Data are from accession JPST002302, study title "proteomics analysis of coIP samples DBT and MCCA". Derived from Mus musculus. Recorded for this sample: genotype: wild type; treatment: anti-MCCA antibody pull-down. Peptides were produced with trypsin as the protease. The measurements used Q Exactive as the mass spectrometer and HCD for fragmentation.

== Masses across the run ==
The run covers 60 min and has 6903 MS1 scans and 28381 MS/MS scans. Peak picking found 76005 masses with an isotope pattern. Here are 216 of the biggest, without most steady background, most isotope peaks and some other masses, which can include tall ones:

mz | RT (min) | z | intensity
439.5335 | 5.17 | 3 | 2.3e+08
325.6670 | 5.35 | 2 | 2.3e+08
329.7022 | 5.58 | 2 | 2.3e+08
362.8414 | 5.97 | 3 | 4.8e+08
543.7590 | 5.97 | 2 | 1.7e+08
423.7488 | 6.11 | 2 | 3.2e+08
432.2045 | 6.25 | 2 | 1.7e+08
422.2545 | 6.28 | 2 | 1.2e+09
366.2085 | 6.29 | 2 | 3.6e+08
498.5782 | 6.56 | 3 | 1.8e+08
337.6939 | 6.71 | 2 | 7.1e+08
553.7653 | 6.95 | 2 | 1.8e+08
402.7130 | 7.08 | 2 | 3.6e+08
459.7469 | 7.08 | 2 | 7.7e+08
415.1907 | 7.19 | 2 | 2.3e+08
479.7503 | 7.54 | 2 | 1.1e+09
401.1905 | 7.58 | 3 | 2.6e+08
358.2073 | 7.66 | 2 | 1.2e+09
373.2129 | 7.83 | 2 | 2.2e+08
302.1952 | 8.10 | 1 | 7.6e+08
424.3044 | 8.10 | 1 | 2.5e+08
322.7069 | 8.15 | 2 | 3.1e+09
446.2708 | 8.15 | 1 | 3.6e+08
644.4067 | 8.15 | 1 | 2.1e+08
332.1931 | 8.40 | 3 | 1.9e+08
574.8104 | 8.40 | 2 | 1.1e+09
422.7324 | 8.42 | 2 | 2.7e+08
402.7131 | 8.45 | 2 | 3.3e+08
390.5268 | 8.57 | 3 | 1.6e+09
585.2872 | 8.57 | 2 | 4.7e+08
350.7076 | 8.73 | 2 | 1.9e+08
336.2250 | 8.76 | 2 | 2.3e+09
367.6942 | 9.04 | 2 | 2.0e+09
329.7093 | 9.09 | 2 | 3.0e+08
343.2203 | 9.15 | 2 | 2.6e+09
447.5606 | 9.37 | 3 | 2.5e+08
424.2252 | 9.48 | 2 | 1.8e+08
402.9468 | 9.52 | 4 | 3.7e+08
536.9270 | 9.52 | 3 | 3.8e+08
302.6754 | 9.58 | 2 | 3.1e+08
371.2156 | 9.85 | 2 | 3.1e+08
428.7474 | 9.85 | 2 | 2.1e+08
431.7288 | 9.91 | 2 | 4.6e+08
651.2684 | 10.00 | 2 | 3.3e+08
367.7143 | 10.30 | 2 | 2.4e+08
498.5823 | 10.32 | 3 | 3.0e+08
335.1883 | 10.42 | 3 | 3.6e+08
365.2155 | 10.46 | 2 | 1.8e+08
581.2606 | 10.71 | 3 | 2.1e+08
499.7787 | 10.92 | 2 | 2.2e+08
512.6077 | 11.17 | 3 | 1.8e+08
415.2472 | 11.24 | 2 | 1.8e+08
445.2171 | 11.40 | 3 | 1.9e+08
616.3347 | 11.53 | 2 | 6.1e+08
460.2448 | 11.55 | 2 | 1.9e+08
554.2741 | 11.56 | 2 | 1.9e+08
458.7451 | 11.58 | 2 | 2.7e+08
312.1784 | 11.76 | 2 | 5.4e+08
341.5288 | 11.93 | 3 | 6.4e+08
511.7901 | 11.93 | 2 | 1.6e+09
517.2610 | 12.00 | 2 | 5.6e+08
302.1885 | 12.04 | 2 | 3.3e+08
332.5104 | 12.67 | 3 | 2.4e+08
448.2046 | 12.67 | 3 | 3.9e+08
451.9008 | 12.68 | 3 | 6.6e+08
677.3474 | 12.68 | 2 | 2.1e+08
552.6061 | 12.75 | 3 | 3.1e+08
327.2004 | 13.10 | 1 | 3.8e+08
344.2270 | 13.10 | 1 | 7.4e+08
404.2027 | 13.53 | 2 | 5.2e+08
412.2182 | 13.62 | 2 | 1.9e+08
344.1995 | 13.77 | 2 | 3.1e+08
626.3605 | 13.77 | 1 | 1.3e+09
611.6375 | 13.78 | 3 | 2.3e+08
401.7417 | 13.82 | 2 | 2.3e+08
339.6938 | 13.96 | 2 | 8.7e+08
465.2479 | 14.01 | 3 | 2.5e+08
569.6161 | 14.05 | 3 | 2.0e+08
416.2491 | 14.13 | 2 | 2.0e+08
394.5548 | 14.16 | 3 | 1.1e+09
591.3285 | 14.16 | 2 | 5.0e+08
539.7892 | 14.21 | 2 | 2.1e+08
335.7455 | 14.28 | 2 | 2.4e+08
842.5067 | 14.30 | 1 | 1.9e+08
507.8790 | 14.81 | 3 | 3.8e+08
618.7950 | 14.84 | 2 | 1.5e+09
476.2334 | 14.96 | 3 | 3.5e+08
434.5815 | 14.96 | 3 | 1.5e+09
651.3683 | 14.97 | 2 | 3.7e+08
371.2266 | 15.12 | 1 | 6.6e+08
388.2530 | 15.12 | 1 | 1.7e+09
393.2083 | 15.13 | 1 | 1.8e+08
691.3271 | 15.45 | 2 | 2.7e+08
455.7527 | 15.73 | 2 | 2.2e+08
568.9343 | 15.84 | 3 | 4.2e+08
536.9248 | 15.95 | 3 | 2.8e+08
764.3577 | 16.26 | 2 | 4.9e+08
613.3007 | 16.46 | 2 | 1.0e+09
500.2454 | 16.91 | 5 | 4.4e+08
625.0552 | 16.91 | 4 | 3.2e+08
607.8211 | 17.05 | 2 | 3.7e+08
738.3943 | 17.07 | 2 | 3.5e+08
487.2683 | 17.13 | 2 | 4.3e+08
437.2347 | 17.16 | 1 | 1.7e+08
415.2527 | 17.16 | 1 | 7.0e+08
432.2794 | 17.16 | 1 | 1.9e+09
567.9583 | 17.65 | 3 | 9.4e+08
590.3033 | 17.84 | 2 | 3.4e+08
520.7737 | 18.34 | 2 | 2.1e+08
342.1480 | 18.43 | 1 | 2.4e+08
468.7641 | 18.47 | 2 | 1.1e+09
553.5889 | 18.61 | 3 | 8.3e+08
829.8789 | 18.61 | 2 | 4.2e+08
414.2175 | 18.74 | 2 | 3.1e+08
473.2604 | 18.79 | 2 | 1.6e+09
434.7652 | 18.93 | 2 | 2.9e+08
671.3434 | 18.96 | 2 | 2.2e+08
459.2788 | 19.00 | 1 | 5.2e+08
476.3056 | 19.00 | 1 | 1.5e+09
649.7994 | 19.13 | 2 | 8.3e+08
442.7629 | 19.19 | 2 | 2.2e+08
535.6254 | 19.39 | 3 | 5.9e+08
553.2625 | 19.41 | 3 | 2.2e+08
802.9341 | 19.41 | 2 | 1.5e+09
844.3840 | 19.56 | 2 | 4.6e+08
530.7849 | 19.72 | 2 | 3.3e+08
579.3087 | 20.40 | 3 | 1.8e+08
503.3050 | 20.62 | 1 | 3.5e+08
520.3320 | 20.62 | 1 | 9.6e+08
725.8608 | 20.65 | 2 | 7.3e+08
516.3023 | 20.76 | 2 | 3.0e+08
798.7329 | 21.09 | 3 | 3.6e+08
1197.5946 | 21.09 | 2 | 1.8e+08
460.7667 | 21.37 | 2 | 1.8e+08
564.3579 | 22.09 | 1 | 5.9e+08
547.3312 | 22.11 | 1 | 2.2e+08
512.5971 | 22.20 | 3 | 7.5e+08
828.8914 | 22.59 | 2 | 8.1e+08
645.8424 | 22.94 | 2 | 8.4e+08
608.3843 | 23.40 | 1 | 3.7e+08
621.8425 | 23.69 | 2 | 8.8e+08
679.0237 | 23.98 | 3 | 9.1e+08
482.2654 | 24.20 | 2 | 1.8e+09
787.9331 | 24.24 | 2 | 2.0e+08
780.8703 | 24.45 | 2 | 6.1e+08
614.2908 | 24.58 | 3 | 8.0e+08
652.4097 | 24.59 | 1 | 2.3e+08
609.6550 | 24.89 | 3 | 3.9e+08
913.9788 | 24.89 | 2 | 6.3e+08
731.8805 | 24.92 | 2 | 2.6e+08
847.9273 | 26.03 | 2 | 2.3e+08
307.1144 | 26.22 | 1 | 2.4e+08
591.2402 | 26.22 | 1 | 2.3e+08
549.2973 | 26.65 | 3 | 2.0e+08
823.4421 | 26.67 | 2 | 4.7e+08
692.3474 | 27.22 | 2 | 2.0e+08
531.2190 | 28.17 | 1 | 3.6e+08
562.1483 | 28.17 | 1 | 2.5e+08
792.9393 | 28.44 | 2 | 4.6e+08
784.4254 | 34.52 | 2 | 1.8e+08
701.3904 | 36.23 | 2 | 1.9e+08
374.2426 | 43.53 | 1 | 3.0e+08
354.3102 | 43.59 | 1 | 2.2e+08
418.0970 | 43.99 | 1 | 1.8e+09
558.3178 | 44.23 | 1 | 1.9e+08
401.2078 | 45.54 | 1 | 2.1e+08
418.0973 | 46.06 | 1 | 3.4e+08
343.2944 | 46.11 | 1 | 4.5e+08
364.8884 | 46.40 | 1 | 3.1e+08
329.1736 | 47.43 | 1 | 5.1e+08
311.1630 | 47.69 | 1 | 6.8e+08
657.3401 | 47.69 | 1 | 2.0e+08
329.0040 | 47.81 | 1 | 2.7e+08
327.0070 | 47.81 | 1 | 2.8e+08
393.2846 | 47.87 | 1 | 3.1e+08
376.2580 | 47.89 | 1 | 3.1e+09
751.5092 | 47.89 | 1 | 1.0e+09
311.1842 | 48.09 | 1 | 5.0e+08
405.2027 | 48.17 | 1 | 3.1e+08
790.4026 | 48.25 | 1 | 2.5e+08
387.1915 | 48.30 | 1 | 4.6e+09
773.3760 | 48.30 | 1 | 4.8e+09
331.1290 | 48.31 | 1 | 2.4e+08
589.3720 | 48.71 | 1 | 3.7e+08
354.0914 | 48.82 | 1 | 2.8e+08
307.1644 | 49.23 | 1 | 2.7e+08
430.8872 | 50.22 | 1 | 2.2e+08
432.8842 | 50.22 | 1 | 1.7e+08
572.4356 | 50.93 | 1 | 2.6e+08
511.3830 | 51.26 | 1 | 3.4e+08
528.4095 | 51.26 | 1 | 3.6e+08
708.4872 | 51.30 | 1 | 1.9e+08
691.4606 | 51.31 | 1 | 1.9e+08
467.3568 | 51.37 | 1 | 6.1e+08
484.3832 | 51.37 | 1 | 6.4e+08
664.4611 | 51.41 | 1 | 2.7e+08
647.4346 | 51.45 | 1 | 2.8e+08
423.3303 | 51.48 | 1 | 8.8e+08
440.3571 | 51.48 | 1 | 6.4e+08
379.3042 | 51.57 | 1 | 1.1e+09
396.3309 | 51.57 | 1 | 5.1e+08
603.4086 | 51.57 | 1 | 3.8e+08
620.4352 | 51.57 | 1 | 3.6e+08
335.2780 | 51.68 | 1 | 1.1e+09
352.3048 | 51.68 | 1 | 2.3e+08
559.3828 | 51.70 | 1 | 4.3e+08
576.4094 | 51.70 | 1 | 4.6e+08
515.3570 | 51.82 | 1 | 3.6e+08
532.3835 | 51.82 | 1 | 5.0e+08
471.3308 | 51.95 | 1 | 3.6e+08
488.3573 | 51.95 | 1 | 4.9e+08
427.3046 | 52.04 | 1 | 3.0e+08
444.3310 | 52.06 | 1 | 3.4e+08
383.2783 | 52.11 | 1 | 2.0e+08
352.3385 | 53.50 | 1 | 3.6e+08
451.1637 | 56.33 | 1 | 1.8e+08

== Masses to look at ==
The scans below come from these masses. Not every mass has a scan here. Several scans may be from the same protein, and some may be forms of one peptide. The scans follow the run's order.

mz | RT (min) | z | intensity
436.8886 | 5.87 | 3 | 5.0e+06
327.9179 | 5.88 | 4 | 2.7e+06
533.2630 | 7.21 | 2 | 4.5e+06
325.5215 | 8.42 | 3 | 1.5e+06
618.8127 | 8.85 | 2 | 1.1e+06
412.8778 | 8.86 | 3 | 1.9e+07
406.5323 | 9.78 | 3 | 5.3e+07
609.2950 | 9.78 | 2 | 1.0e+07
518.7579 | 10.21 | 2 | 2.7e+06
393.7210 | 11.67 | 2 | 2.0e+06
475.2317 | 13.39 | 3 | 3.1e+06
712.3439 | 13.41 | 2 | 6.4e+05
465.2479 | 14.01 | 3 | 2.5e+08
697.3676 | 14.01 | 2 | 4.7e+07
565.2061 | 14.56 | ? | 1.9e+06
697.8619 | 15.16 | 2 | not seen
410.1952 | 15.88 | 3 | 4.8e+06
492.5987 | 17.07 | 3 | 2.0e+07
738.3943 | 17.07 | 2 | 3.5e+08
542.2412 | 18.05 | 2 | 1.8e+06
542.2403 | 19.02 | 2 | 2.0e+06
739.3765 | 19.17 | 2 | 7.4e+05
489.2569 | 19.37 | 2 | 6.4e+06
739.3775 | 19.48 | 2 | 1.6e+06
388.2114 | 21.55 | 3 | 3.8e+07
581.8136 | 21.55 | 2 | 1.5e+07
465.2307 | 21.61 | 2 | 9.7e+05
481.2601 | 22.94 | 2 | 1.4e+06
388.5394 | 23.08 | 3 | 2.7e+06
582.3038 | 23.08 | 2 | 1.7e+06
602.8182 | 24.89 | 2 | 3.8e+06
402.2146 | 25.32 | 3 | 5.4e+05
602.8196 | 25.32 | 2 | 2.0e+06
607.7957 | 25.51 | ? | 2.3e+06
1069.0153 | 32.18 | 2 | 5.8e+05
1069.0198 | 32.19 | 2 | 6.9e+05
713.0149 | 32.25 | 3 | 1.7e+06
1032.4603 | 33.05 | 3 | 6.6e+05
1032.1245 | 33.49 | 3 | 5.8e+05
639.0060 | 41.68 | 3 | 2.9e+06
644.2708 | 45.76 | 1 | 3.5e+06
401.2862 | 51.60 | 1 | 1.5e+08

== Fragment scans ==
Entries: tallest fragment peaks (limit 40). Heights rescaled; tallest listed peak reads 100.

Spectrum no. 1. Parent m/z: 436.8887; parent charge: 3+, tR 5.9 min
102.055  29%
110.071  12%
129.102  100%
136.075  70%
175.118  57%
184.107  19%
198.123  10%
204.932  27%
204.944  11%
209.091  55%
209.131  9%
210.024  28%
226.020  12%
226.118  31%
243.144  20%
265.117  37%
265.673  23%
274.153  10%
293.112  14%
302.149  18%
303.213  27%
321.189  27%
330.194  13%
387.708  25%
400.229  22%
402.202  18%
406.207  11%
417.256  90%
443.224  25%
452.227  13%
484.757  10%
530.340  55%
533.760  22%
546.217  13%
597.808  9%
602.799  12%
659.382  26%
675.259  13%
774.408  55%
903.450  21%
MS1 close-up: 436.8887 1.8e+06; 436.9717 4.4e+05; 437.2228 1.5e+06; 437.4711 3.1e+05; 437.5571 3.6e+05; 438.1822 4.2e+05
Best match: NKYEDEINKR
Probability: 99%
Source protein: Keratin, type II cytoskeletal 1 (KRT1, P04264, Homo sapiens) (or a close relative), a common contaminant
Explained peaks:
  102.055 imm. E
  136.075 imm. Y
  175.118 y1+
  209.131 y3++
  226.118 b2-NH3+
  243.144 b2+
  265.117 internal-YE-CO
  265.673 y4++
  293.112 internal-YE
  303.213 y2+
  321.189 y5-H2O++
  330.194 y5++
  387.708 y6++
  400.229 y3-NH3+
  406.207 b3+
  417.256 y3+
  443.224 y7-H2O++
  452.227 y7++
  530.340 y4+
  533.760 y8++
  597.808 y9++
  659.382 y5+
  774.408 y6+
  903.450 y7+

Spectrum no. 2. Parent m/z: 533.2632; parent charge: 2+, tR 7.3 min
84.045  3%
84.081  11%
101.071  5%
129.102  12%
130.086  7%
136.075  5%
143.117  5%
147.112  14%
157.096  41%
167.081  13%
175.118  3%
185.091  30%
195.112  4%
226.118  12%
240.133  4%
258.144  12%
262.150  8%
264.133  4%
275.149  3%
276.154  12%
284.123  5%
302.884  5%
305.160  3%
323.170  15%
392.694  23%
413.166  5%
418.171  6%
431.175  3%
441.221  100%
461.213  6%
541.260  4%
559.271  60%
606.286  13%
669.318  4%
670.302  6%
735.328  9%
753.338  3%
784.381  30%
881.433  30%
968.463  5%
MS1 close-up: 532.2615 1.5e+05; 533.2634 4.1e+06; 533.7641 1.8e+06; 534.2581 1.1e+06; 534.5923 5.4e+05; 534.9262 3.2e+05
Best match: PSPPQPGEEK
Probability: 99%
Source protein: Carnitine O-palmitoyltransferase 1, muscle isoform (Cpt1b, Q924X2)
Explained peaks:
  84.045 imm. E-H2O
  84.081 imm. K-NH3
  101.071 imm. Q
  129.102 y1-H2O+
  130.086 y1-NH3+
  147.112 y1+
  157.096 a2+
  167.081 b2-H2O+
  185.091 b2+
  195.112 internal-PP
  226.118 internal-PQ
  258.144 y2-H2O+
  264.133 b3-H2O+
  276.154 y2+
  284.123 internal-PGE
  323.170 internal-PPQ
  392.694 y7++
  413.166 internal-PGEE
  441.221 y8++
  541.260 y5-H2O+
  559.271 y5+
  606.286 internal-PPQPGE
  669.318 y6-H2O+
  670.302 y6-NH3+
  784.381 y7+
  881.433 y8+
  968.463 y9+

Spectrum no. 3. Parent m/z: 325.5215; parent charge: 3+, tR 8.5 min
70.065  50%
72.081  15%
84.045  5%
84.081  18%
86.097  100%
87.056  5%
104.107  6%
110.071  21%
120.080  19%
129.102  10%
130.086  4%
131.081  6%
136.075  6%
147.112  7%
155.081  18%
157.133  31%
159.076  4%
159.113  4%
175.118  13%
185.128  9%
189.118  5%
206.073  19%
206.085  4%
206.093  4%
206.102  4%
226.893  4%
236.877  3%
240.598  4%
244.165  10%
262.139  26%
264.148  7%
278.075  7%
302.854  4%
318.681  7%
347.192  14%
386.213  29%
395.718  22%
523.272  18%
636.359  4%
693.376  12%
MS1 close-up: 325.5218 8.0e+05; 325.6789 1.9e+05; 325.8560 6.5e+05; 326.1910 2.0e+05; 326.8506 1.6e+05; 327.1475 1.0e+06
Best match: LAPGLHGGPR
Probability: 99%
Source protein: Cadherin-5 (Cdh5, P55284)
Explained peaks:
  70.065 imm. P
  86.097 imm. L/I
  110.071 imm. H
  155.081 internal-PG
  157.133 a2+
  175.118 y1+
  185.128 b2+
  262.139 y5++
  264.148 y8+++
  318.681 y6++
  347.192 y7++
  386.213 y4+
  395.718 y8++
  523.272 y5+
  636.359 y6+
  693.376 y7+

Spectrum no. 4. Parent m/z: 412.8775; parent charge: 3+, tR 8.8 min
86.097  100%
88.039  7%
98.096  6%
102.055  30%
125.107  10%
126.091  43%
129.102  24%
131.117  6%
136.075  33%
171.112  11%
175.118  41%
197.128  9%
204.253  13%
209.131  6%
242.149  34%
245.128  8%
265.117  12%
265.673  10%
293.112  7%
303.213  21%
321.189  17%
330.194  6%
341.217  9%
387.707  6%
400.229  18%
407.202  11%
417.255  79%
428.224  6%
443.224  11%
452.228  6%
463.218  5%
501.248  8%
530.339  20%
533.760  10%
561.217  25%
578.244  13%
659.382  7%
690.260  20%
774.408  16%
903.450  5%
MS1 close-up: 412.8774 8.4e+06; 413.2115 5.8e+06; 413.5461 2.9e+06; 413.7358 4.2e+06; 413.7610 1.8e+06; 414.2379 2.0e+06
Compared with scan 1, the neutral mass is about 72.03 Da lighter. Recurring here: scan 1's y4++, y5+, y5++, y6+, y6++, y7+, y7++ and y8++. Shifted by that mass: scan 1's b2+ to 171.112 (b1+ here).
Best match: [Acetyl]-KYEDEINKR
Probability: 98%
Source protein: Keratin, type II cytoskeletal 1 (KRT1, P04264, Homo sapiens) (or a close relative), a common contaminant
Explained peaks:
  86.097 imm. L/I
  88.039 imm. D
  102.055 imm. E
  136.075 imm. Y
  171.112 b1+
  175.118 y1+
  209.131 y3++
  265.117 internal-YE-CO
  265.673 y4++
  293.112 internal-YE
  303.213 y2+
  321.189 y5-H2O++
  330.194 y5++
  387.707 y6++
  400.229 y3-NH3+
  407.202 precursor-NH3+++
  417.255 y3+
  443.224 y7-H2O++
  452.228 y7++
  463.218 b3+
  530.339 y4+
  533.760 y8++
  561.217 b4-NH3+
  578.244 b4+
  659.382 y5+
  690.260 b5-NH3+
  774.408 y6+
  903.450 y7+

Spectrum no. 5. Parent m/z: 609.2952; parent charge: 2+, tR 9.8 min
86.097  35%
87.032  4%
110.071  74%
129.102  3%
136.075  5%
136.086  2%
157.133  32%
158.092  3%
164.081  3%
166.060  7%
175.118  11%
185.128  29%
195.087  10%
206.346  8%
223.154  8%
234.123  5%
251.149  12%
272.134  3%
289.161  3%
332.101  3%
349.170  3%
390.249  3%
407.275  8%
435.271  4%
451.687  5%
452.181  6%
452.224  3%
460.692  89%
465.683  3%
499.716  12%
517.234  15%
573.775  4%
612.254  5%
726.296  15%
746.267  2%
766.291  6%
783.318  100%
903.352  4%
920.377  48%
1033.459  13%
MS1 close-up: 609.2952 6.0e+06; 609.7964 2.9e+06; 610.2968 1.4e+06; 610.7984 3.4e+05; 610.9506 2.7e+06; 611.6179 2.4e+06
Best match: ALLHGNC[Carbamidomethyl]YNR
Probability: 99%
Source protein: Carnitine O-palmitoyltransferase 1, muscle isoform (Cpt1b, Q924X2)
Explained peaks:
  86.097 imm. L/I
  110.071 imm. H
  136.075 imm. Y
  157.133 a2+
  158.092 y1-NH3+
  175.118 y1+
  185.128 b2+
  195.087 internal-HG
  223.154 internal-LH-CO
  251.149 internal-LH
  272.134 y2-NH3+
  289.161 y2+
  332.101 internal-GNC[Carbamidomethyl]
  407.275 a4+
  435.271 b4+
  452.181 y7-NH3++
  452.224 y3+
  460.692 y7++
  517.234 y8++
  573.775 y9++
  612.254 y4+
  726.296 y5+
  766.291 y6-NH3+
  783.318 y6+
  903.352 y7-NH3+
  920.377 y7+
  1033.459 y8+

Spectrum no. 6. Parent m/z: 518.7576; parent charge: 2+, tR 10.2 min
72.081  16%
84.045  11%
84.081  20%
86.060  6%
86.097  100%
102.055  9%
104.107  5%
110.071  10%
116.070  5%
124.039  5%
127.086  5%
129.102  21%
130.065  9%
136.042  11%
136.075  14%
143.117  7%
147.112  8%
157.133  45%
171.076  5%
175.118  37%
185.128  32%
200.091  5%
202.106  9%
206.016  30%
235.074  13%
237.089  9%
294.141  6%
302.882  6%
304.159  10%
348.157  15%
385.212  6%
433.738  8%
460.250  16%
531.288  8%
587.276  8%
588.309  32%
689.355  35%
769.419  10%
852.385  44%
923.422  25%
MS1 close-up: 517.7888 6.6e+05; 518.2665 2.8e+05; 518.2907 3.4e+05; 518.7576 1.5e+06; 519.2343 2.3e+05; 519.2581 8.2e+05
Best match: LAM[Dioxidation]TGAGIDR
Probability: 90%
Source protein: Carnitine O-palmitoyltransferase 1, muscle isoform (Cpt1b, Q924X2) (or a close relative)
Explained peaks:
  86.097 imm. L/I
  157.133 a2+
  175.118 y1+
  185.128 b2+
  235.074 internal-AM[Dioxidation]
  348.157 b3+
  460.250 y4+
  531.288 y5+
  588.309 y6+
  689.355 y7+
  852.385 y8+
  923.422 y9+

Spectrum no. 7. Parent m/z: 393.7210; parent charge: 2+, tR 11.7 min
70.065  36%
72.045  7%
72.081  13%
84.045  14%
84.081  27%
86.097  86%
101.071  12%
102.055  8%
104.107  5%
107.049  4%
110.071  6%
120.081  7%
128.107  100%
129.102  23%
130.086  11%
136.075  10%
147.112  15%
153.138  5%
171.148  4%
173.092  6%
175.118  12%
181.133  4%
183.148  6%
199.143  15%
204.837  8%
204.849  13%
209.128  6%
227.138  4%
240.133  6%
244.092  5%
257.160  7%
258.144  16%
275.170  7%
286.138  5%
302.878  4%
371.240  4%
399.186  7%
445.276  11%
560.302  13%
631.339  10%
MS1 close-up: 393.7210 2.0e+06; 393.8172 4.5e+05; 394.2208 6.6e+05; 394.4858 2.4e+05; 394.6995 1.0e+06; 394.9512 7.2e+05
Best match: [Acetyl]-LADGLQK
Probability: 90%
Source protein: Junction plakoglobin (Jup, Q02257)
Explained peaks:
  84.045 imm. Q-NH3
  84.081 imm. K-NH3
  86.097 imm. L/I
  101.071 imm. Q
  128.107 a1+
  129.102 y1-H2O+
  130.086 y1-NH3+
  147.112 y1+
  199.143 a2+
  209.128 b2-H2O+
  227.138 b2+
  244.092 internal-ADG
  257.160 y2-H2O+
  258.144 y2-NH3+
  275.170 y2+
  286.138 internal-DGL
  399.186 b4+
  445.276 y4+
  560.302 y5+
  631.339 y6+

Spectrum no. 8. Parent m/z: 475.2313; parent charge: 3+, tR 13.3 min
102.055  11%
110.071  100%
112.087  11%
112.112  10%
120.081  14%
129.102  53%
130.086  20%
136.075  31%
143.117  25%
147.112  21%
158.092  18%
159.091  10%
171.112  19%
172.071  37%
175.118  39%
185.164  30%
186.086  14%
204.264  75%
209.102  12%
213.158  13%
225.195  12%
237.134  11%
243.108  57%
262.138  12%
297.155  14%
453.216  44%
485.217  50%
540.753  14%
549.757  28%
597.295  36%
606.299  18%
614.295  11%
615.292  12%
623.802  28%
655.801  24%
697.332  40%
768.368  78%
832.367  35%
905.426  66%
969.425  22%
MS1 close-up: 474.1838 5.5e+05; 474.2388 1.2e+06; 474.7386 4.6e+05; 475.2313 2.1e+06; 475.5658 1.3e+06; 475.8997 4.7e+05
Best match: LGNAVHAM[Dioxidation]IM[Oxidation]YR
Probability: 85%
Source protein: Carnitine O-palmitoyltransferase 1, muscle isoform (Cpt1b, Q924X2)
Explained peaks:
  110.071 imm. H
  112.087 imm. R-NH3
  136.075 imm. Y
  143.117 a2+
  158.092 y1-NH3+
  171.112 b2+
  175.118 y1+
  243.108 internal-GNA
  485.217 y3+
  623.802 y11-CH4SO++
  655.801 y11++
  697.332 y5-CH4SO+
  768.368 y6-CH4SO+
  832.367 y6+
  905.426 y7-CH4SO+
  969.425 y7+

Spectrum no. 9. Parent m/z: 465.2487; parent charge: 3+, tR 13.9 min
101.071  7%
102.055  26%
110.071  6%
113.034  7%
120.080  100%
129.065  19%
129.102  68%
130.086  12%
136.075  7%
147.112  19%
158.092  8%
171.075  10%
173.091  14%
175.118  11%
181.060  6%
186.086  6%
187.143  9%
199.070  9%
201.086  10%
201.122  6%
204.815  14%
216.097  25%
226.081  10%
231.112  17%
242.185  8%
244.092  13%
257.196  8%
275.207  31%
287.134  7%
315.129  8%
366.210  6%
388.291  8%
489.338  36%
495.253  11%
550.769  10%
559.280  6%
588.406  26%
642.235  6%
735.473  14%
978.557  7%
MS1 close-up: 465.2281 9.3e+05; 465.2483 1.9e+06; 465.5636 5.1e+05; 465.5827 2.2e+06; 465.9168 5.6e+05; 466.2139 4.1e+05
Best match: TNAENEFVTIKK
Probability: 99%
Source protein: Keratin, type II cytoskeletal 1 (KRT1, P04264, Homo sapiens) (or a close relative), a common contaminant
Explained peaks:
  102.055 imm. E
  120.080 imm. F
  129.102 y1-H2O+
  130.086 y1-NH3+
  147.112 y1+
  158.092 internal-NA-CO
  173.091 internal-AE-CO
  186.086 internal-NA
  199.070 b2-NH3+
  201.086 internal-AE
  201.122 internal-VT
  216.097 b2+
  226.081 internal-EN-H2O
  242.185 internal-IK
  244.092 internal-EN
  257.196 y2-H2O+
  275.207 y2+
  287.134 b3+
  315.129 internal-NAE
  388.291 y3+
  489.338 y4+
  588.406 y5+
  642.235 b6-NH3+
  735.473 y6+
  978.557 y8+

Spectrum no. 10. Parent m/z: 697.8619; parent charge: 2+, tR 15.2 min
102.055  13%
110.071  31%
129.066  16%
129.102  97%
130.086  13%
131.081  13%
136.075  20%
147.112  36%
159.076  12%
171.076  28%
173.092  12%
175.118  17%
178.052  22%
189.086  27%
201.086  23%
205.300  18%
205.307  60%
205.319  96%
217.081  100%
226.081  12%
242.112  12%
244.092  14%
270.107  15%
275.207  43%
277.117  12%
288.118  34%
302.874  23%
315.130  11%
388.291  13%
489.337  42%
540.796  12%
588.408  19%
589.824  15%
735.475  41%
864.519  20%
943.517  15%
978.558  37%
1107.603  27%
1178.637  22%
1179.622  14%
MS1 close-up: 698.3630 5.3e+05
Compared with scan 9, this peptide measures about 0.98 Da heavier. Shared peaks include scan 9's y1+, y2+, y3+, y4+, y5+, y6+ and y8+. Moved by the same mass: scan 9's b2+ to 217.081, b3+ to 288.118.
Best match: TN[Deamidated]AENEFVTIKK
Probability: 98%
Source protein: Keratin, type II cytoskeletal 1 (KRT1, P04264, Homo sapiens) (or a close relative), a common contaminant
Explained peaks:
  102.055 imm. E
  129.102 y1-H2O+
  130.086 y1-NH3+
  147.112 y1+
  173.092 internal-AE-CO
  189.086 a2+
  201.086 internal-AE
  217.081 b2+
  226.081 internal-EN-H2O
  244.092 internal-EN
  270.107 b3-H2O+
  275.207 y2+
  277.117 internal-EF
  288.118 b3+
  315.130 internal-AEN
  388.291 y3+
  489.337 y4+
  588.408 y5+
  589.824 y10++
  735.475 y6+
  864.519 y7+
  978.558 y8+
  1107.603 y9+
  1178.637 y10+

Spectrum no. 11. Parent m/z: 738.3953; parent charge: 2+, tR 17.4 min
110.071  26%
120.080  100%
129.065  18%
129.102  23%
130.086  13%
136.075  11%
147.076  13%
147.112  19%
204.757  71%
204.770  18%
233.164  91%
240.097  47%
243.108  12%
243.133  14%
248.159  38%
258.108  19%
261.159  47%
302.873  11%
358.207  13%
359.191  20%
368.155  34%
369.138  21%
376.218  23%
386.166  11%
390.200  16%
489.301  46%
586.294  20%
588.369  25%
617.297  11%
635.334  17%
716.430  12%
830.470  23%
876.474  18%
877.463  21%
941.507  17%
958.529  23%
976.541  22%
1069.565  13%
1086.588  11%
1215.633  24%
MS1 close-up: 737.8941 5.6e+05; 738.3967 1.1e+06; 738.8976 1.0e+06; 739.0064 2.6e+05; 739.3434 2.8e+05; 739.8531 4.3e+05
Best match: FLEQQNQVLQTK
Probability: 99%
Source protein: Keratin, type II cytoskeletal 1 (KRT1, P04264, Homo sapiens) (or a close relative), a common contaminant
Explained peaks:
  120.080 imm. F
  129.102 y1-H2O+
  130.086 y1-NH3+
  147.112 y1+
  233.164 a2+
  240.097 internal-EQ-H2O
  243.108 internal-QN
  243.133 internal-LE
  248.159 y2+
  258.108 internal-EQ
  261.159 b2+
  358.207 y3-H2O+
  359.191 y3-NH3+
  368.155 internal-EQQ-H2O
  376.218 y3+
  386.166 internal-EQQ
  390.200 b3+
  489.301 y4+
  588.369 y5+
  716.430 y6+
  830.470 y7+
  941.507 y8-NH3+
  958.529 y8+
  1069.565 y9-NH3+
  1086.588 y9+
  1215.633 y10+

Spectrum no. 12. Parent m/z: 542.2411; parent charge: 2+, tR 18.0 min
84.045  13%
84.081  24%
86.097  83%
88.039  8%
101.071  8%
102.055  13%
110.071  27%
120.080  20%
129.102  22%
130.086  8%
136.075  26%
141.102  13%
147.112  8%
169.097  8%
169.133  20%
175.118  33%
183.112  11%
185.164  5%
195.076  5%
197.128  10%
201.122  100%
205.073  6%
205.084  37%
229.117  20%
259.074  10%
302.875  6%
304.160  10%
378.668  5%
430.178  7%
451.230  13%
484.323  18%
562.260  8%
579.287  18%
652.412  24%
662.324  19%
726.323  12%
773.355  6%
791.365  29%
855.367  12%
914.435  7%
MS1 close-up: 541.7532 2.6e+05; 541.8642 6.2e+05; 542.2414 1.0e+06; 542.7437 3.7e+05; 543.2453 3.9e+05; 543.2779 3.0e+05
Best match: DLEM[Oxidation]QFQ[Deamidated]R
Probability: 99%
Source protein: Carnitine O-palmitoyltransferase 1, muscle isoform (Cpt1b, Q924X2)
Explained peaks:
  84.045 imm. E-H2O
  86.097 imm. L/I
  88.039 a1+
  101.071 imm. Q
  102.055 imm. E
  120.080 imm. F
  175.118 y1+
  201.122 a2+
  229.117 b2+
  304.160 y2+
  451.230 y3+
  562.260 y4-NH3+
  579.287 y4+
  662.324 y5-CH4SO+
  726.323 y5+
  791.365 y6-CH4SO+
  855.367 y6+

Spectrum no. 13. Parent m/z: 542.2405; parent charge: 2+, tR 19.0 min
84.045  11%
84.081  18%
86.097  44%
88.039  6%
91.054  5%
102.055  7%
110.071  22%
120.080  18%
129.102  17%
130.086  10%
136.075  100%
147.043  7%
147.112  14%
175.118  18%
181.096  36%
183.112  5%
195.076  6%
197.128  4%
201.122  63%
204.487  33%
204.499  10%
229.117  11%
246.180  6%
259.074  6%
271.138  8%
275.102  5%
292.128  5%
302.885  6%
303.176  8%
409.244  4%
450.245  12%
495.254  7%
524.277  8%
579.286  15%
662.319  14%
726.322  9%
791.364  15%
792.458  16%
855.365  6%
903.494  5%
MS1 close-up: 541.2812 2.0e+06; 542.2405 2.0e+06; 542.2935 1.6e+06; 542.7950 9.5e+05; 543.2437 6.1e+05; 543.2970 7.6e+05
The same precursor as scan 12. A modification may sit on another residue here, which would move the fragments between the two sites. Shared peaks include scan 12's b2+, y1+, y4+, y5+ and y6+.
Best match: DLEM[Oxidation]Q[Deamidated]FQR
Probability: 99%
Source protein: Carnitine O-palmitoyltransferase 1, muscle isoform (Cpt1b, Q924X2)
Explained peaks:
  84.045 imm. E-H2O
  86.097 imm. L/I
  88.039 a1+
  102.055 imm. E
  120.080 imm. F
  175.118 y1+
  201.122 a2+
  229.117 b2+
  303.176 y2+
  450.245 y3+
  579.286 y4+
  662.319 y5-CH4SO+
  726.322 y5+
  791.364 y6-CH4SO+
  855.365 y6+

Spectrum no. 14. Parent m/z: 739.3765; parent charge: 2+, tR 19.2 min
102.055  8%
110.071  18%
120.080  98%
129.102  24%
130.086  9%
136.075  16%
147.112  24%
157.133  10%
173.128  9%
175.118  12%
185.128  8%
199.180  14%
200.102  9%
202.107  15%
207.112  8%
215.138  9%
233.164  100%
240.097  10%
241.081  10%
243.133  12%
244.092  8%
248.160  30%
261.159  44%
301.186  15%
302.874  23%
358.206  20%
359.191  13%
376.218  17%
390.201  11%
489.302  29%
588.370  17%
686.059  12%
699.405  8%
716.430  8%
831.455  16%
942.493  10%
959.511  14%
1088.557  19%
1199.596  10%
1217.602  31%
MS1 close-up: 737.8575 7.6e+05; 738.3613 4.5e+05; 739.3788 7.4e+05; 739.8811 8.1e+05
Compared with scan 11, this peptide measures about 1.96 Da heavier. The peaks in common include scan 11's b2+, b3+, y1+, y2+, y3+, y4+, y5+ and y6+. Moved by the same mass: that scan's y9+ to 1088.557, y10+ to 1217.602.
Best match: FLEQ[Deamidated]QN[Deamidated]QVLQTK
Probability: 95%
Source protein: Keratin, type II cytoskeletal 1 (KRT1, P04264, Homo sapiens) (or a close relative), a common contaminant
Explained peaks:
  102.055 imm. E
  120.080 imm. F
  129.102 y1-H2O+
  130.086 y1-NH3+
  147.112 y1+
  215.138 internal-LE-CO
  233.164 a2+
  243.133 internal-LE
  244.092 internal-QN[Deamidated]
  248.160 y2+
  261.159 b2+
  358.206 y3-H2O+
  359.191 y3-NH3+
  376.218 y3+
  390.201 b3+
  489.302 y4+
  588.370 y5+
  699.405 y6-NH3+
  716.430 y6+
  831.455 y7+
  942.493 y8-NH3+
  959.511 y8+
  1088.557 y9+
  1199.596 y10-H2O+
  1217.602 y10+

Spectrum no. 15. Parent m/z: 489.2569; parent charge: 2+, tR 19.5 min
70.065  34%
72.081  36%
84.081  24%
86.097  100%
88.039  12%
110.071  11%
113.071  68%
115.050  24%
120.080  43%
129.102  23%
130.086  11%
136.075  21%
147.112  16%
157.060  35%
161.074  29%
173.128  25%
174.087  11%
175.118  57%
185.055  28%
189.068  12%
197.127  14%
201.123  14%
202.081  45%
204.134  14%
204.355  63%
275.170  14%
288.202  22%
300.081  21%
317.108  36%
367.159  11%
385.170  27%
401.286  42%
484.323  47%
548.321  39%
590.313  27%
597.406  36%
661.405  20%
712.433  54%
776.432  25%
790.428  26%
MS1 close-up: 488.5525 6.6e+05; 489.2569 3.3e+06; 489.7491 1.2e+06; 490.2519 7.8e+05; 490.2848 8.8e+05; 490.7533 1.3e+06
Best match: SNDLM[Oxidation]LLR
Probability: 99%
Source protein: Kallikrein 1-related peptidase b3 (Klk1b3, P00756) (or a close relative)
Explained peaks:
  86.097 imm. L/I
  88.039 imm. D
  174.087 a2+
  175.118 y1+
  185.055 b2-NH3+
  202.081 b2+
  288.202 y2+
  300.081 b3-NH3+
  317.108 b3+
  401.286 y3+
  484.323 y4-CH4SO+
  548.321 y4+
  597.406 y5-CH4SO+
  661.405 y5+
  712.433 y6-CH4SO+
  776.432 y6+

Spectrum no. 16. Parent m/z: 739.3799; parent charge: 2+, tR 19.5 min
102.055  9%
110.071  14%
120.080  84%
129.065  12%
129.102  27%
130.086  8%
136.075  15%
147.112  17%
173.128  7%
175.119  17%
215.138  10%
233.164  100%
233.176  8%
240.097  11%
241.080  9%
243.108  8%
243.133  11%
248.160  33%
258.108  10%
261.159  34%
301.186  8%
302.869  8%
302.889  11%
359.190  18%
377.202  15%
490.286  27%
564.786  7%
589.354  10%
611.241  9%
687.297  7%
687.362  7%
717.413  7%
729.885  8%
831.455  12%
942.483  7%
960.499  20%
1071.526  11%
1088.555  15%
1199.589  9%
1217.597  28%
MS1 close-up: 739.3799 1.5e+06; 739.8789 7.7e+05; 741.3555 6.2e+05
The same precursor as scan 14 and at about the same time. A modification may sit on another residue here, which would move the fragments between the two sites. Shared peaks include that scan's b2+, y1+, y2+, y7+, y9+ and y10+.
Best match: FLEQQ[Deamidated]NQVLQ[Deamidated]TK
Probability: 95%
Source protein: Keratin, type II cytoskeletal 1 (KRT1, P04264, Homo sapiens) (or a close relative), a common contaminant
Explained peaks:
  102.055 imm. E
  120.080 imm. F
  129.102 y1-H2O+
  130.086 y1-NH3+
  147.112 y1+
  215.138 internal-LE-CO
  233.164 a2+
  240.097 internal-EQ-H2O
  243.108 internal-NQ
  243.133 internal-LE
  248.160 y2+
  258.108 internal-EQ
  261.159 b2+
  359.190 y3-H2O+
  377.202 y3+
  490.286 y4+
  589.354 y5+
  717.413 y6+
  831.455 y7+
  942.483 y8-H2O+
  960.499 y8+
  1071.526 y9-NH3+
  1088.555 y9+
  1199.589 y10-H2O+
  1217.597 y10+

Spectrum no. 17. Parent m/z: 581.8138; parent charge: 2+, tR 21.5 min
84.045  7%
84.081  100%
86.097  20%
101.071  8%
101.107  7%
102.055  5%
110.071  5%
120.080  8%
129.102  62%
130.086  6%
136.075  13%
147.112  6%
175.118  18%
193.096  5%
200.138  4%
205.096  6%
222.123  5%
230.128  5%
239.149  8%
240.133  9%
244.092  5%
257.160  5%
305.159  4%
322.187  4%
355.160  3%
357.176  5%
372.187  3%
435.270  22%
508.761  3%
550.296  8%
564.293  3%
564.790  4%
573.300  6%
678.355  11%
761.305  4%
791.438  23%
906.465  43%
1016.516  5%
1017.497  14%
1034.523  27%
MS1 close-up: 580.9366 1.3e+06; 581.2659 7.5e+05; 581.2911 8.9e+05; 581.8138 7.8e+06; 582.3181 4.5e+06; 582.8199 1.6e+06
Best match: KQDLQDLFR
Probability: 99%
Source protein: Carnitine O-palmitoyltransferase 1, muscle isoform (Cpt1b, Q924X2)
Explained peaks:
  84.045 imm. Q-NH3
  84.081 imm. K-NH3
  86.097 imm. L/I
  101.071 imm. Q
  101.107 a1+
  120.080 imm. F
  175.118 y1+
  239.149 b2-H2O+
  240.133 b2-NH3+
  244.092 internal-QD
  257.160 b2+
  305.159 y2-NH3+
  322.187 y2+
  355.160 b3-NH3+
  357.176 internal-QDL
  372.187 b3+
  435.270 y3+
  508.761 y8-H2O++
  550.296 y4+
  573.300 precursor-NH3++
  678.355 y5+
  791.438 y6+
  906.465 y7+
  1016.516 y8-H2O+
  1017.497 y8-NH3+
  1034.523 y8+

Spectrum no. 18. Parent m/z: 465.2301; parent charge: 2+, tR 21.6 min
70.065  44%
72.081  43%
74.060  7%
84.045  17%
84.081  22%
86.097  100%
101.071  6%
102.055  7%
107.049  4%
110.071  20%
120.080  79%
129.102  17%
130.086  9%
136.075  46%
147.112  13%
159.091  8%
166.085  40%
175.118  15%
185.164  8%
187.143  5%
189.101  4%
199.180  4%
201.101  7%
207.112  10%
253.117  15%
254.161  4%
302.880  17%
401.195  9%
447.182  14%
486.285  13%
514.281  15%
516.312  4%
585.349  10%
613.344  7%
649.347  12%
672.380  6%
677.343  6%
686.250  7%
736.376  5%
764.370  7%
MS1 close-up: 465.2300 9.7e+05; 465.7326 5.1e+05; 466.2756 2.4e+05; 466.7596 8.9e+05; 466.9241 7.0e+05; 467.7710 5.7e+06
Best match: RPM[Oxidation]LYSF
Probability: 98%
Source protein: Carnitine O-palmitoyltransferase 1, muscle isoform (Cpt1b, Q924X2)
Explained peaks:
  70.065 imm. P
  86.097 imm. L/I
  120.080 imm. F
  136.075 imm. Y
  166.085 y1+
  253.117 y2+
  254.161 b2+
  401.195 b3+
  486.285 a4+
  514.281 b4+
  613.344 b5-CH4SO+
  649.347 a5+
  677.343 b5+
  736.376 a6+
  764.370 b6+

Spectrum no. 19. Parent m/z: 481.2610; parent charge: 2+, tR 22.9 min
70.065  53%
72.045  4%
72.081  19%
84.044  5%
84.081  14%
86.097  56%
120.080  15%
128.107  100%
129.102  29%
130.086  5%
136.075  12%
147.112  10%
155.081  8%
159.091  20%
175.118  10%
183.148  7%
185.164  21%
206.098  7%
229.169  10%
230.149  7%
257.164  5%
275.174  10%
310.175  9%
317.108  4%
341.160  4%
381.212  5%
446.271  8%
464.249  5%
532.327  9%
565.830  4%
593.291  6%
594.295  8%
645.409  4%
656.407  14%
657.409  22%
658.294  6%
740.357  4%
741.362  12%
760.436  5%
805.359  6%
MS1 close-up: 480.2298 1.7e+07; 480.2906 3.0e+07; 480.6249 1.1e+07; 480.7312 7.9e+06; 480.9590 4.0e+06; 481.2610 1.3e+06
Relative to scan 15, this peptide measures about 15.99 Da lighter. Shared peaks include scan 15's b3+ and y1+. Moved by the same mass: scan 15's y4+ to 532.327, y5+ to 645.409, y6+ to 760.436.
Best match: SNDLMLLR
Probability: 98%
Source protein: Kallikrein 1-related peptidase b3 (Klk1b3, P00756) (or a close relative)
Explained peaks:
  86.097 imm. L/I
  175.118 y1+
  317.108 b3+
  532.327 y4+
  645.409 y5+
  760.436 y6+

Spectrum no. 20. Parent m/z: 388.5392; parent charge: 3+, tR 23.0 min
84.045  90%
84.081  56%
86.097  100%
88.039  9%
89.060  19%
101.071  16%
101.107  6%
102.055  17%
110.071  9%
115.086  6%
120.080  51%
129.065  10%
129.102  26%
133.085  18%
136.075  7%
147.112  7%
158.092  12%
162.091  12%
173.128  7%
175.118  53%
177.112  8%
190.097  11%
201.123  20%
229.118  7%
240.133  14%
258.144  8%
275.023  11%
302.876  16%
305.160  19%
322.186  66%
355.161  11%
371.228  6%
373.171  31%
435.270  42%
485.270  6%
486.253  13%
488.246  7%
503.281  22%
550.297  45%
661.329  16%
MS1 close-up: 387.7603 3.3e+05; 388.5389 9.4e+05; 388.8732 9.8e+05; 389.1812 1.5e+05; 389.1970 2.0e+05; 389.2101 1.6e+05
Against scan 17, the neutral mass is about 0.98 Da heavier. Recurring here: scan 17's y1+, y2+, y3+ and y4+. Moved by the same mass: that scan's b2+ to 258.144, b3+ to 373.171.
Best match: KQ[Deamidated]DLQDLFR
Probability: 98%
Source protein: Carnitine O-palmitoyltransferase 1, muscle isoform (Cpt1b, Q924X2)
Explained peaks:
  84.045 imm. Q-NH3
  84.081 imm. K-NH3
  86.097 imm. L/I
  88.039 imm. D
  101.071 imm. Q
  101.107 a1+
  120.080 imm. F
  158.092 y1-NH3+
  175.118 y1+
  201.123 internal-DL-CO
  229.118 internal-DL
  240.133 b2-H2O+
  258.144 b2+
  305.160 y2-NH3+
  322.186 y2+
  355.161 b3-H2O+
  373.171 b3+
  435.270 y3+
  486.253 b4+
  550.297 y4+
  661.329 y5-NH3+

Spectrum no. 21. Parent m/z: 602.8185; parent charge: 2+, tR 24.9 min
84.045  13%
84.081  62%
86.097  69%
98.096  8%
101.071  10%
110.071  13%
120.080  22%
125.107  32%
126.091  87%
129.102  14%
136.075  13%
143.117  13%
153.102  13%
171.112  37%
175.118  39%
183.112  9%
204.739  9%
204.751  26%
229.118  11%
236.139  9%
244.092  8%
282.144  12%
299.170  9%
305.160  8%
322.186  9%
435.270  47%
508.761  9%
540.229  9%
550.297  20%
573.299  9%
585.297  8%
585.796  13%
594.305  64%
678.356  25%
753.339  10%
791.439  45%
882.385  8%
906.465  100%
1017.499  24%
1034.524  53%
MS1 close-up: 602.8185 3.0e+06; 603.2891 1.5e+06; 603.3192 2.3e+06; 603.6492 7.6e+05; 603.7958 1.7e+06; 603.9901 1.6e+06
Against scan 17, this peptide measures about 42.01 Da heavier. Recurring here: scan 17's y1+, y2+, y3+, y4+, y5+, y6+, y7+ and y8+. Shifted by that mass: that scan's b2+ to 299.170.
Best match: [Acetyl]-KQDLQDLFR
Probability: 98%
Source protein: Carnitine O-palmitoyltransferase 1, muscle isoform (Cpt1b, Q924X2)
Explained peaks:
  84.045 imm. Q-NH3
  84.081 imm. K-NH3
  86.097 imm. L/I
  101.071 imm. Q
  120.080 imm. F
  143.117 a1+
  171.112 b1+
  175.118 y1+
  229.118 internal-DL
  244.092 internal-QD
  282.144 b2-NH3+
  299.170 b2+
  305.160 y2-NH3+
  322.186 y2+
  435.270 y3+
  508.761 y8-H2O++
  550.297 y4+
  594.305 precursor-NH3++
  678.356 y5+
  753.339 b6-NH3+
  791.439 y6+
  906.465 y7+
  1017.499 y8-NH3+
  1034.524 y8+

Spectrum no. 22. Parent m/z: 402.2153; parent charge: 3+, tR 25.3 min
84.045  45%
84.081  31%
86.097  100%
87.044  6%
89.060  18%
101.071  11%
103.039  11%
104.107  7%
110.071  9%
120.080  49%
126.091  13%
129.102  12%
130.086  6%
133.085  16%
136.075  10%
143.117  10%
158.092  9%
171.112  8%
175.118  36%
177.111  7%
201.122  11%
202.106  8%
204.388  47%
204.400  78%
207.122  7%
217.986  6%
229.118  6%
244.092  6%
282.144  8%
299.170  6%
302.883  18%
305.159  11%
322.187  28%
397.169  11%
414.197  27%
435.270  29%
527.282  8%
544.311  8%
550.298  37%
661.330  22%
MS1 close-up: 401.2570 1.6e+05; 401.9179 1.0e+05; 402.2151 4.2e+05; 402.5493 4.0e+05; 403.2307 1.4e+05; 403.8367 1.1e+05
The same neutral mass as scan 21, at another charge and at about the same time. Shared peaks include that scan's b1+, b2+, y1+, y2+, y3+ and y4+.
Best match: [Acetyl]-KQDLQDLFR
Probability: 75%
Could also be: K[Acetyl]QDLQDLFR (20%)
Too few site-determining ions to place the modification firmly.
Source protein: Carnitine O-palmitoyltransferase 1, muscle isoform (Cpt1b, Q924X2)
Explained peaks for the leading candidate:
  84.045 imm. Q-NH3
  84.081 imm. K-NH3
  86.097 imm. L/I
  101.071 imm. Q
  120.080 imm. F
  143.117 a1+
  158.092 y1-NH3+
  171.112 b1+
  175.118 y1+
  201.122 internal-DL-CO
  229.118 internal-DL
  244.092 internal-QD
  282.144 b2-NH3+
  299.170 b2+
  305.159 y2-NH3+
  322.187 y2+
  397.169 b3-NH3+
  414.197 b3+
  435.270 y3+
  527.282 b4+
  550.298 y4+
  661.330 y5-NH3+

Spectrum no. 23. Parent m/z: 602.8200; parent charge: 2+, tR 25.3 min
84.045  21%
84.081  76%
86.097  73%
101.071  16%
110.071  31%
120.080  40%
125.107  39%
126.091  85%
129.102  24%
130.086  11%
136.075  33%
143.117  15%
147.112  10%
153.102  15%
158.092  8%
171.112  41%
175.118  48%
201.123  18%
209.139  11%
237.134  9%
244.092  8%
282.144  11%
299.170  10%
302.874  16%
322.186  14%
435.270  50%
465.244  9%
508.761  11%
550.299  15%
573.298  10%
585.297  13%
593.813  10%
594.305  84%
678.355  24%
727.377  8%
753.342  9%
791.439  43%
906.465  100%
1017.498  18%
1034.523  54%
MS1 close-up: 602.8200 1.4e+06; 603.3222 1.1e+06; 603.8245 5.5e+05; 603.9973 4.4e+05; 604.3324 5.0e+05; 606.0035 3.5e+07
The same precursor as scan 21 and at about the same time. Shared peaks include that scan's y1+, y2+, y3+, y4+, y5+, y6+, y7+ and y8+.
Best match: [Acetyl]-KQDLQDLFR
Probability: 99%
Source protein: Carnitine O-palmitoyltransferase 1, muscle isoform (Cpt1b, Q924X2)
Explained peaks:
  84.045 imm. Q-NH3
  84.081 imm. K-NH3
  86.097 imm. L/I
  101.071 imm. Q
  120.080 imm. F
  143.117 a1+
  158.092 y1-NH3+
  171.112 b1+
  175.118 y1+
  244.092 internal-QD
  282.144 b2-NH3+
  299.170 b2+
  322.186 y2+
  435.270 y3+
  508.761 y8-H2O++
  550.299 y4+
  593.813 precursor-H2O++
  594.305 precursor-NH3++
  678.355 y5+
  753.342 b6-NH3+
  791.439 y6+
  906.465 y7+
  1017.498 y8-NH3+
  1034.523 y8+

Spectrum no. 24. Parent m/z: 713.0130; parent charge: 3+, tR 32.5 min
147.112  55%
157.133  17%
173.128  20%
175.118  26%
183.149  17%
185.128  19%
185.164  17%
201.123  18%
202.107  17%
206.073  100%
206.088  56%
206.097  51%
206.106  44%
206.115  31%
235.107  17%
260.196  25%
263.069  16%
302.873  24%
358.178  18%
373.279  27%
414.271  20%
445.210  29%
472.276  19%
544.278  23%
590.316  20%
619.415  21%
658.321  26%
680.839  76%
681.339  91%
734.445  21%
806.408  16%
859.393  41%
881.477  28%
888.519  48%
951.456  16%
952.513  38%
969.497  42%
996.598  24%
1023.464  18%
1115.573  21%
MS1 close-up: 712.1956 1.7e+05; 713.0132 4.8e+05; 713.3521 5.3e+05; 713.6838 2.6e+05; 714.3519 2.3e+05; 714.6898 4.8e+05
Best match: SPLM[Oxidation]VNSNYYAM[Oxidation]DFVLIK
Probability: 98%
Source protein: Carnitine O-palmitoyltransferase 1, muscle isoform (Cpt1b, Q924X2)
Explained peaks:
  147.112 y1+
  260.196 y2+
  358.178 internal-PLM[Oxidation]
  373.279 y3+
  445.210 b4+
  544.278 b5+
  619.415 y5+
  658.321 b6+
  734.445 y6+
  859.393 b8+
  881.477 y7+
  888.519 y8-CH4SO+
  952.513 y8+
  1115.573 y9+

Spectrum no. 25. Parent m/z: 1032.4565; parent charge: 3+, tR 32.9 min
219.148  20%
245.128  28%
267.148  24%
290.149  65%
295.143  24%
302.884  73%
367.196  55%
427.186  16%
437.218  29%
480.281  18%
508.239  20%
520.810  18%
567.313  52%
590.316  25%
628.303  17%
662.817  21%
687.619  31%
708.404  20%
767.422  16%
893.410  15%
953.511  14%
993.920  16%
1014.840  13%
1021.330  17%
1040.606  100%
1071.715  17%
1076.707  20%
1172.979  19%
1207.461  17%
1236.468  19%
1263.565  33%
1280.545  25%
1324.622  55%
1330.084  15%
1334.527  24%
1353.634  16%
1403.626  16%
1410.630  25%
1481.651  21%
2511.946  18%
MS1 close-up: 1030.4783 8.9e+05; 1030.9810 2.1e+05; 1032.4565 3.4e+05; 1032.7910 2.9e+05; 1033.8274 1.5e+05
Best match: AAFFVTLDEDSHC[Carbamidomethyl]YN[Deamidated]PDDETSLSLYGK
Probability: 50%
Could also be: AAFFVTLDEDSHC[Carbamidomethyl]YNPDDETSLSLYGK as its M+1 isotope (30%)
Deamidation and a 13C precursor both add about 1 Da.
Source protein: Carnitine O-palmitoyltransferase 1, muscle isoform (Cpt1b, Q924X2), if the peptide is right
Explained peaks for the leading candidate:
  290.149 b3+
  367.196 y3+
  437.218 b4+
  480.281 y4+
  567.313 y5+
  662.817 y12++
  767.422 y7+
  993.920 y17++
  1280.545 y22++
  1324.622 y12+
  1330.084 y23++
  1403.626 y24++

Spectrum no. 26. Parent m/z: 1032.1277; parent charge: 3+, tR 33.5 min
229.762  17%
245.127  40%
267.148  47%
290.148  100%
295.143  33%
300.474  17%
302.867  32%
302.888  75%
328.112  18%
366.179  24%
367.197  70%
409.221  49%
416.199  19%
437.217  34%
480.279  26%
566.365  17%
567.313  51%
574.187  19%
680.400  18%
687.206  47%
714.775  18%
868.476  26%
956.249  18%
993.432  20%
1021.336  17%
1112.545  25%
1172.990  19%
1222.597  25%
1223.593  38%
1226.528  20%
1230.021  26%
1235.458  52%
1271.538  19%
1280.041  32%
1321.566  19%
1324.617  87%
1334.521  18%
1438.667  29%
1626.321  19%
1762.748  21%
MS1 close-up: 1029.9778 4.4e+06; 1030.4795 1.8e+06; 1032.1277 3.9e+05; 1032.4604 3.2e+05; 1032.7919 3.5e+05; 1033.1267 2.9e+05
Best match: AAFFVTLDEDSHC[Carbamidomethyl]YNPDDETSLSLYGK
Probability: 99%
Source protein: Carnitine O-palmitoyltransferase 1, muscle isoform (Cpt1b, Q924X2)
Explained peaks:
  267.148 internal-FF-CO
  290.148 b3+
  295.143 internal-FF
  328.112 internal-PDD
  366.179 internal-AFF
  367.197 y3+
  409.221 a4+
  437.217 b4+
  480.279 y4+
  567.313 y5+
  680.400 y6+
  868.476 y8+
  993.432 y17++
  1112.545 y10+
  1271.538 y22-NH3++
  1280.041 y22++
  1324.617 y12+
  1438.667 y13+

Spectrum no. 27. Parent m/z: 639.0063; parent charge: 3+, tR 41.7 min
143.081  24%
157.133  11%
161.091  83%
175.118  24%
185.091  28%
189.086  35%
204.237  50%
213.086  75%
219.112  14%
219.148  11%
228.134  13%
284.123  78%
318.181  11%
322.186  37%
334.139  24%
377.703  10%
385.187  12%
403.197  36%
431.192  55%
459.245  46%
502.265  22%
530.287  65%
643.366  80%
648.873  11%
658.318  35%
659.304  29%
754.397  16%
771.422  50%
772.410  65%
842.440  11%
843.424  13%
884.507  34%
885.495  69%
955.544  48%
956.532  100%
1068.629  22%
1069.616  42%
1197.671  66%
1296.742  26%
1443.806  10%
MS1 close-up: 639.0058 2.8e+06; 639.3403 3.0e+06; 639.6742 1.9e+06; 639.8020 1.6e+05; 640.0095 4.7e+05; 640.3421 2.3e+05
Best match: TSPDAFVQ[Deamidated]IALQLAHFR
Probability: 75%
Could also be: TSPDAFVQIALQ[Deamidated]LAHFR (20%)
Too few site-determining ions to place the modification firmly.
Source protein: Carnitine O-palmitoyltransferase 1, muscle isoform (Cpt1b, Q924X2)
Explained peaks for the leading candidate:
  161.091 a2+
  175.118 y1+
  185.091 internal-SP
  189.086 b2+
  213.086 internal-PD
  219.112 internal-AF
  284.123 internal-PDA
  318.181 internal-AFV
  322.186 y2+
  334.139 internal-DAF
  377.703 y6-NH3++
  431.192 internal-PDAF
  459.245 y3+
  530.287 y4+
  643.366 y5+
  648.873 y11++
  659.304 internal-PDAFVQ[Deamidated]
  754.397 y6-NH3+
  771.422 y6+
  884.507 y7+
  955.544 y8+
  1068.629 y9+
  1197.671 y10+
  1296.742 y11+
  1443.806 y12+

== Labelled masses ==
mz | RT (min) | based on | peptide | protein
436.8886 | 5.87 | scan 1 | NKYEDEINKR | KRT1 of Homo sapiens (or a close relative), a contaminant
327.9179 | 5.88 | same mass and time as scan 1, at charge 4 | NKYEDEINKR | KRT1 of Homo sapiens (or a close relative), a contaminant
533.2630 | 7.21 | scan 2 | PSPPQPGEEK | Cpt1b
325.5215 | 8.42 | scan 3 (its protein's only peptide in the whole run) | LAPGLHGGPR | Cdh5 (rests on one peptide)
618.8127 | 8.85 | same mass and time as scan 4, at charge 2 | [Acetyl]-KYEDEINKR | KRT1 of Homo sapiens (or a close relative), a contaminant
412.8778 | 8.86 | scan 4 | [Acetyl]-KYEDEINKR | KRT1 of Homo sapiens (or a close relative), a contaminant
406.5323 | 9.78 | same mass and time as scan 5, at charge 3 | ALLHGNC[Carbamidomethyl]YNR | Cpt1b
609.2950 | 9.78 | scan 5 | ALLHGNC[Carbamidomethyl]YNR | Cpt1b
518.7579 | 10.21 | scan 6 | LAM[Dioxidation]TGAGIDR | Cpt1b (or a close relative)
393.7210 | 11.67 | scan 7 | [Acetyl]-LADGLQK | Jup
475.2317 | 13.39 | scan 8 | LGNAVHAM[Dioxidation]IM[Oxidation]YR | Cpt1b
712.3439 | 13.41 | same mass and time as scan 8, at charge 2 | LGNAVHAM[Dioxidation]IM[Oxidation]YR | Cpt1b
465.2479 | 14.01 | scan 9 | TNAENEFVTIKK | KRT1 of Homo sapiens (or a close relative), a contaminant
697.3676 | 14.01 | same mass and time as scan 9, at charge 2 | TNAENEFVTIKK | KRT1 of Homo sapiens (or a close relative), a contaminant
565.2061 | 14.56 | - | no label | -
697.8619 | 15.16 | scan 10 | TN[Deamidated]AENEFVTIKK | KRT1 of Homo sapiens (or a close relative), a contaminant
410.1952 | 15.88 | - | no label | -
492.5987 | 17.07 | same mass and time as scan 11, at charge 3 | FLEQQNQVLQTK | KRT1 of Homo sapiens (or a close relative), a contaminant
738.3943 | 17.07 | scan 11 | FLEQQNQVLQTK | KRT1 of Homo sapiens (or a close relative), a contaminant
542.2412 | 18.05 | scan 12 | DLEM[Oxidation]QFQ[Deamidated]R | Cpt1b
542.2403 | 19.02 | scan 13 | DLEM[Oxidation]Q[Deamidated]FQR | Cpt1b
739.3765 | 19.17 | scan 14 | FLEQ[Deamidated]QN[Deamidated]QVLQTK | KRT1 of Homo sapiens (or a close relative), a contaminant
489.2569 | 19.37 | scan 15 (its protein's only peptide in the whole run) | SNDLM[Oxidation]LLR | Klk1b3 (or a close relative) (rests on one peptide)
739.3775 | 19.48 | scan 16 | FLEQQ[Deamidated]NQVLQ[Deamidated]TK | KRT1 of Homo sapiens (or a close relative), a contaminant
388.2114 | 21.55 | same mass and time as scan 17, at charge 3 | KQDLQDLFR | Cpt1b
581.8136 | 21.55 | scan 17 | KQDLQDLFR | Cpt1b
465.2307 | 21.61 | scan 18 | RPM[Oxidation]LYSF | Cpt1b
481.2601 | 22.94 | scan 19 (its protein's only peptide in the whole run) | SNDLMLLR | Klk1b3 (or a close relative) (rests on one peptide)
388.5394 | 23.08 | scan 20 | KQ[Deamidated]DLQDLFR | Cpt1b
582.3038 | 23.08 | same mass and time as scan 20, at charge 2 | KQ[Deamidated]DLQDLFR | Cpt1b
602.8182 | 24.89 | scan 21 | [Acetyl]-KQDLQDLFR | Cpt1b
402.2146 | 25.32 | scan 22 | [Acetyl]-KQDLQDLFR (site uncertain) | Cpt1b
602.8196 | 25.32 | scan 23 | [Acetyl]-KQDLQDLFR | Cpt1b
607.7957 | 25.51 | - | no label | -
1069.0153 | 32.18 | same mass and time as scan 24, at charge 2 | SPLM[Oxidation]VNSNYYAM[Oxidation]DFVLIK | Cpt1b
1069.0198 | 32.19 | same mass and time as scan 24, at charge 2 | SPLM[Oxidation]VNSNYYAM[Oxidation]DFVLIK | Cpt1b
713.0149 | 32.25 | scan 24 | SPLM[Oxidation]VNSNYYAM[Oxidation]DFVLIK | Cpt1b
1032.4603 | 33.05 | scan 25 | AAFFVTLDEDSHC[Carbamidomethyl]YN[Deamidated]PDDETSLSLYGK (uncertain) | Cpt1b, if the peptide is right
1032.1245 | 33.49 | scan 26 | AAFFVTLDEDSHC[Carbamidomethyl]YNPDDETSLSLYGK | Cpt1b
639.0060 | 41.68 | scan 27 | TSPDAFVQ[Deamidated]IALQLAHFR (site uncertain) | Cpt1b
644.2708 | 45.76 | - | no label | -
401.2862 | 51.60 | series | likely a PEG-type polymer or detergent, in a series with steps of C2H4O | -

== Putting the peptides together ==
- Scans 1, 4, 9, 10, 11, 14 and 16: 4 peptides of Keratin, type II cytoskeletal 1 (KRT1, P04264, Homo sapiens), a common contaminant. These scans cover residues 200-211 and 268-289 of its 644 residues. 3 of the peptides could also come from a close relative.
- Scans 2, 5, 6, 8, 12, 13, 17, 18, 20, 21, 22, 23, 24, 26 and 27: 10 peptides of Carnitine O-palmitoyltransferase 1, muscle isoform (Cpt1b, Q924X2). These scans cover residues 163-169, 248-265, 274-285, 359-366, 371-380, 415-451, 564-580, 626-634 and 646-655 of its 772 residues. 1 of the peptides could also come from a close relative. Scan 25 may belong here too.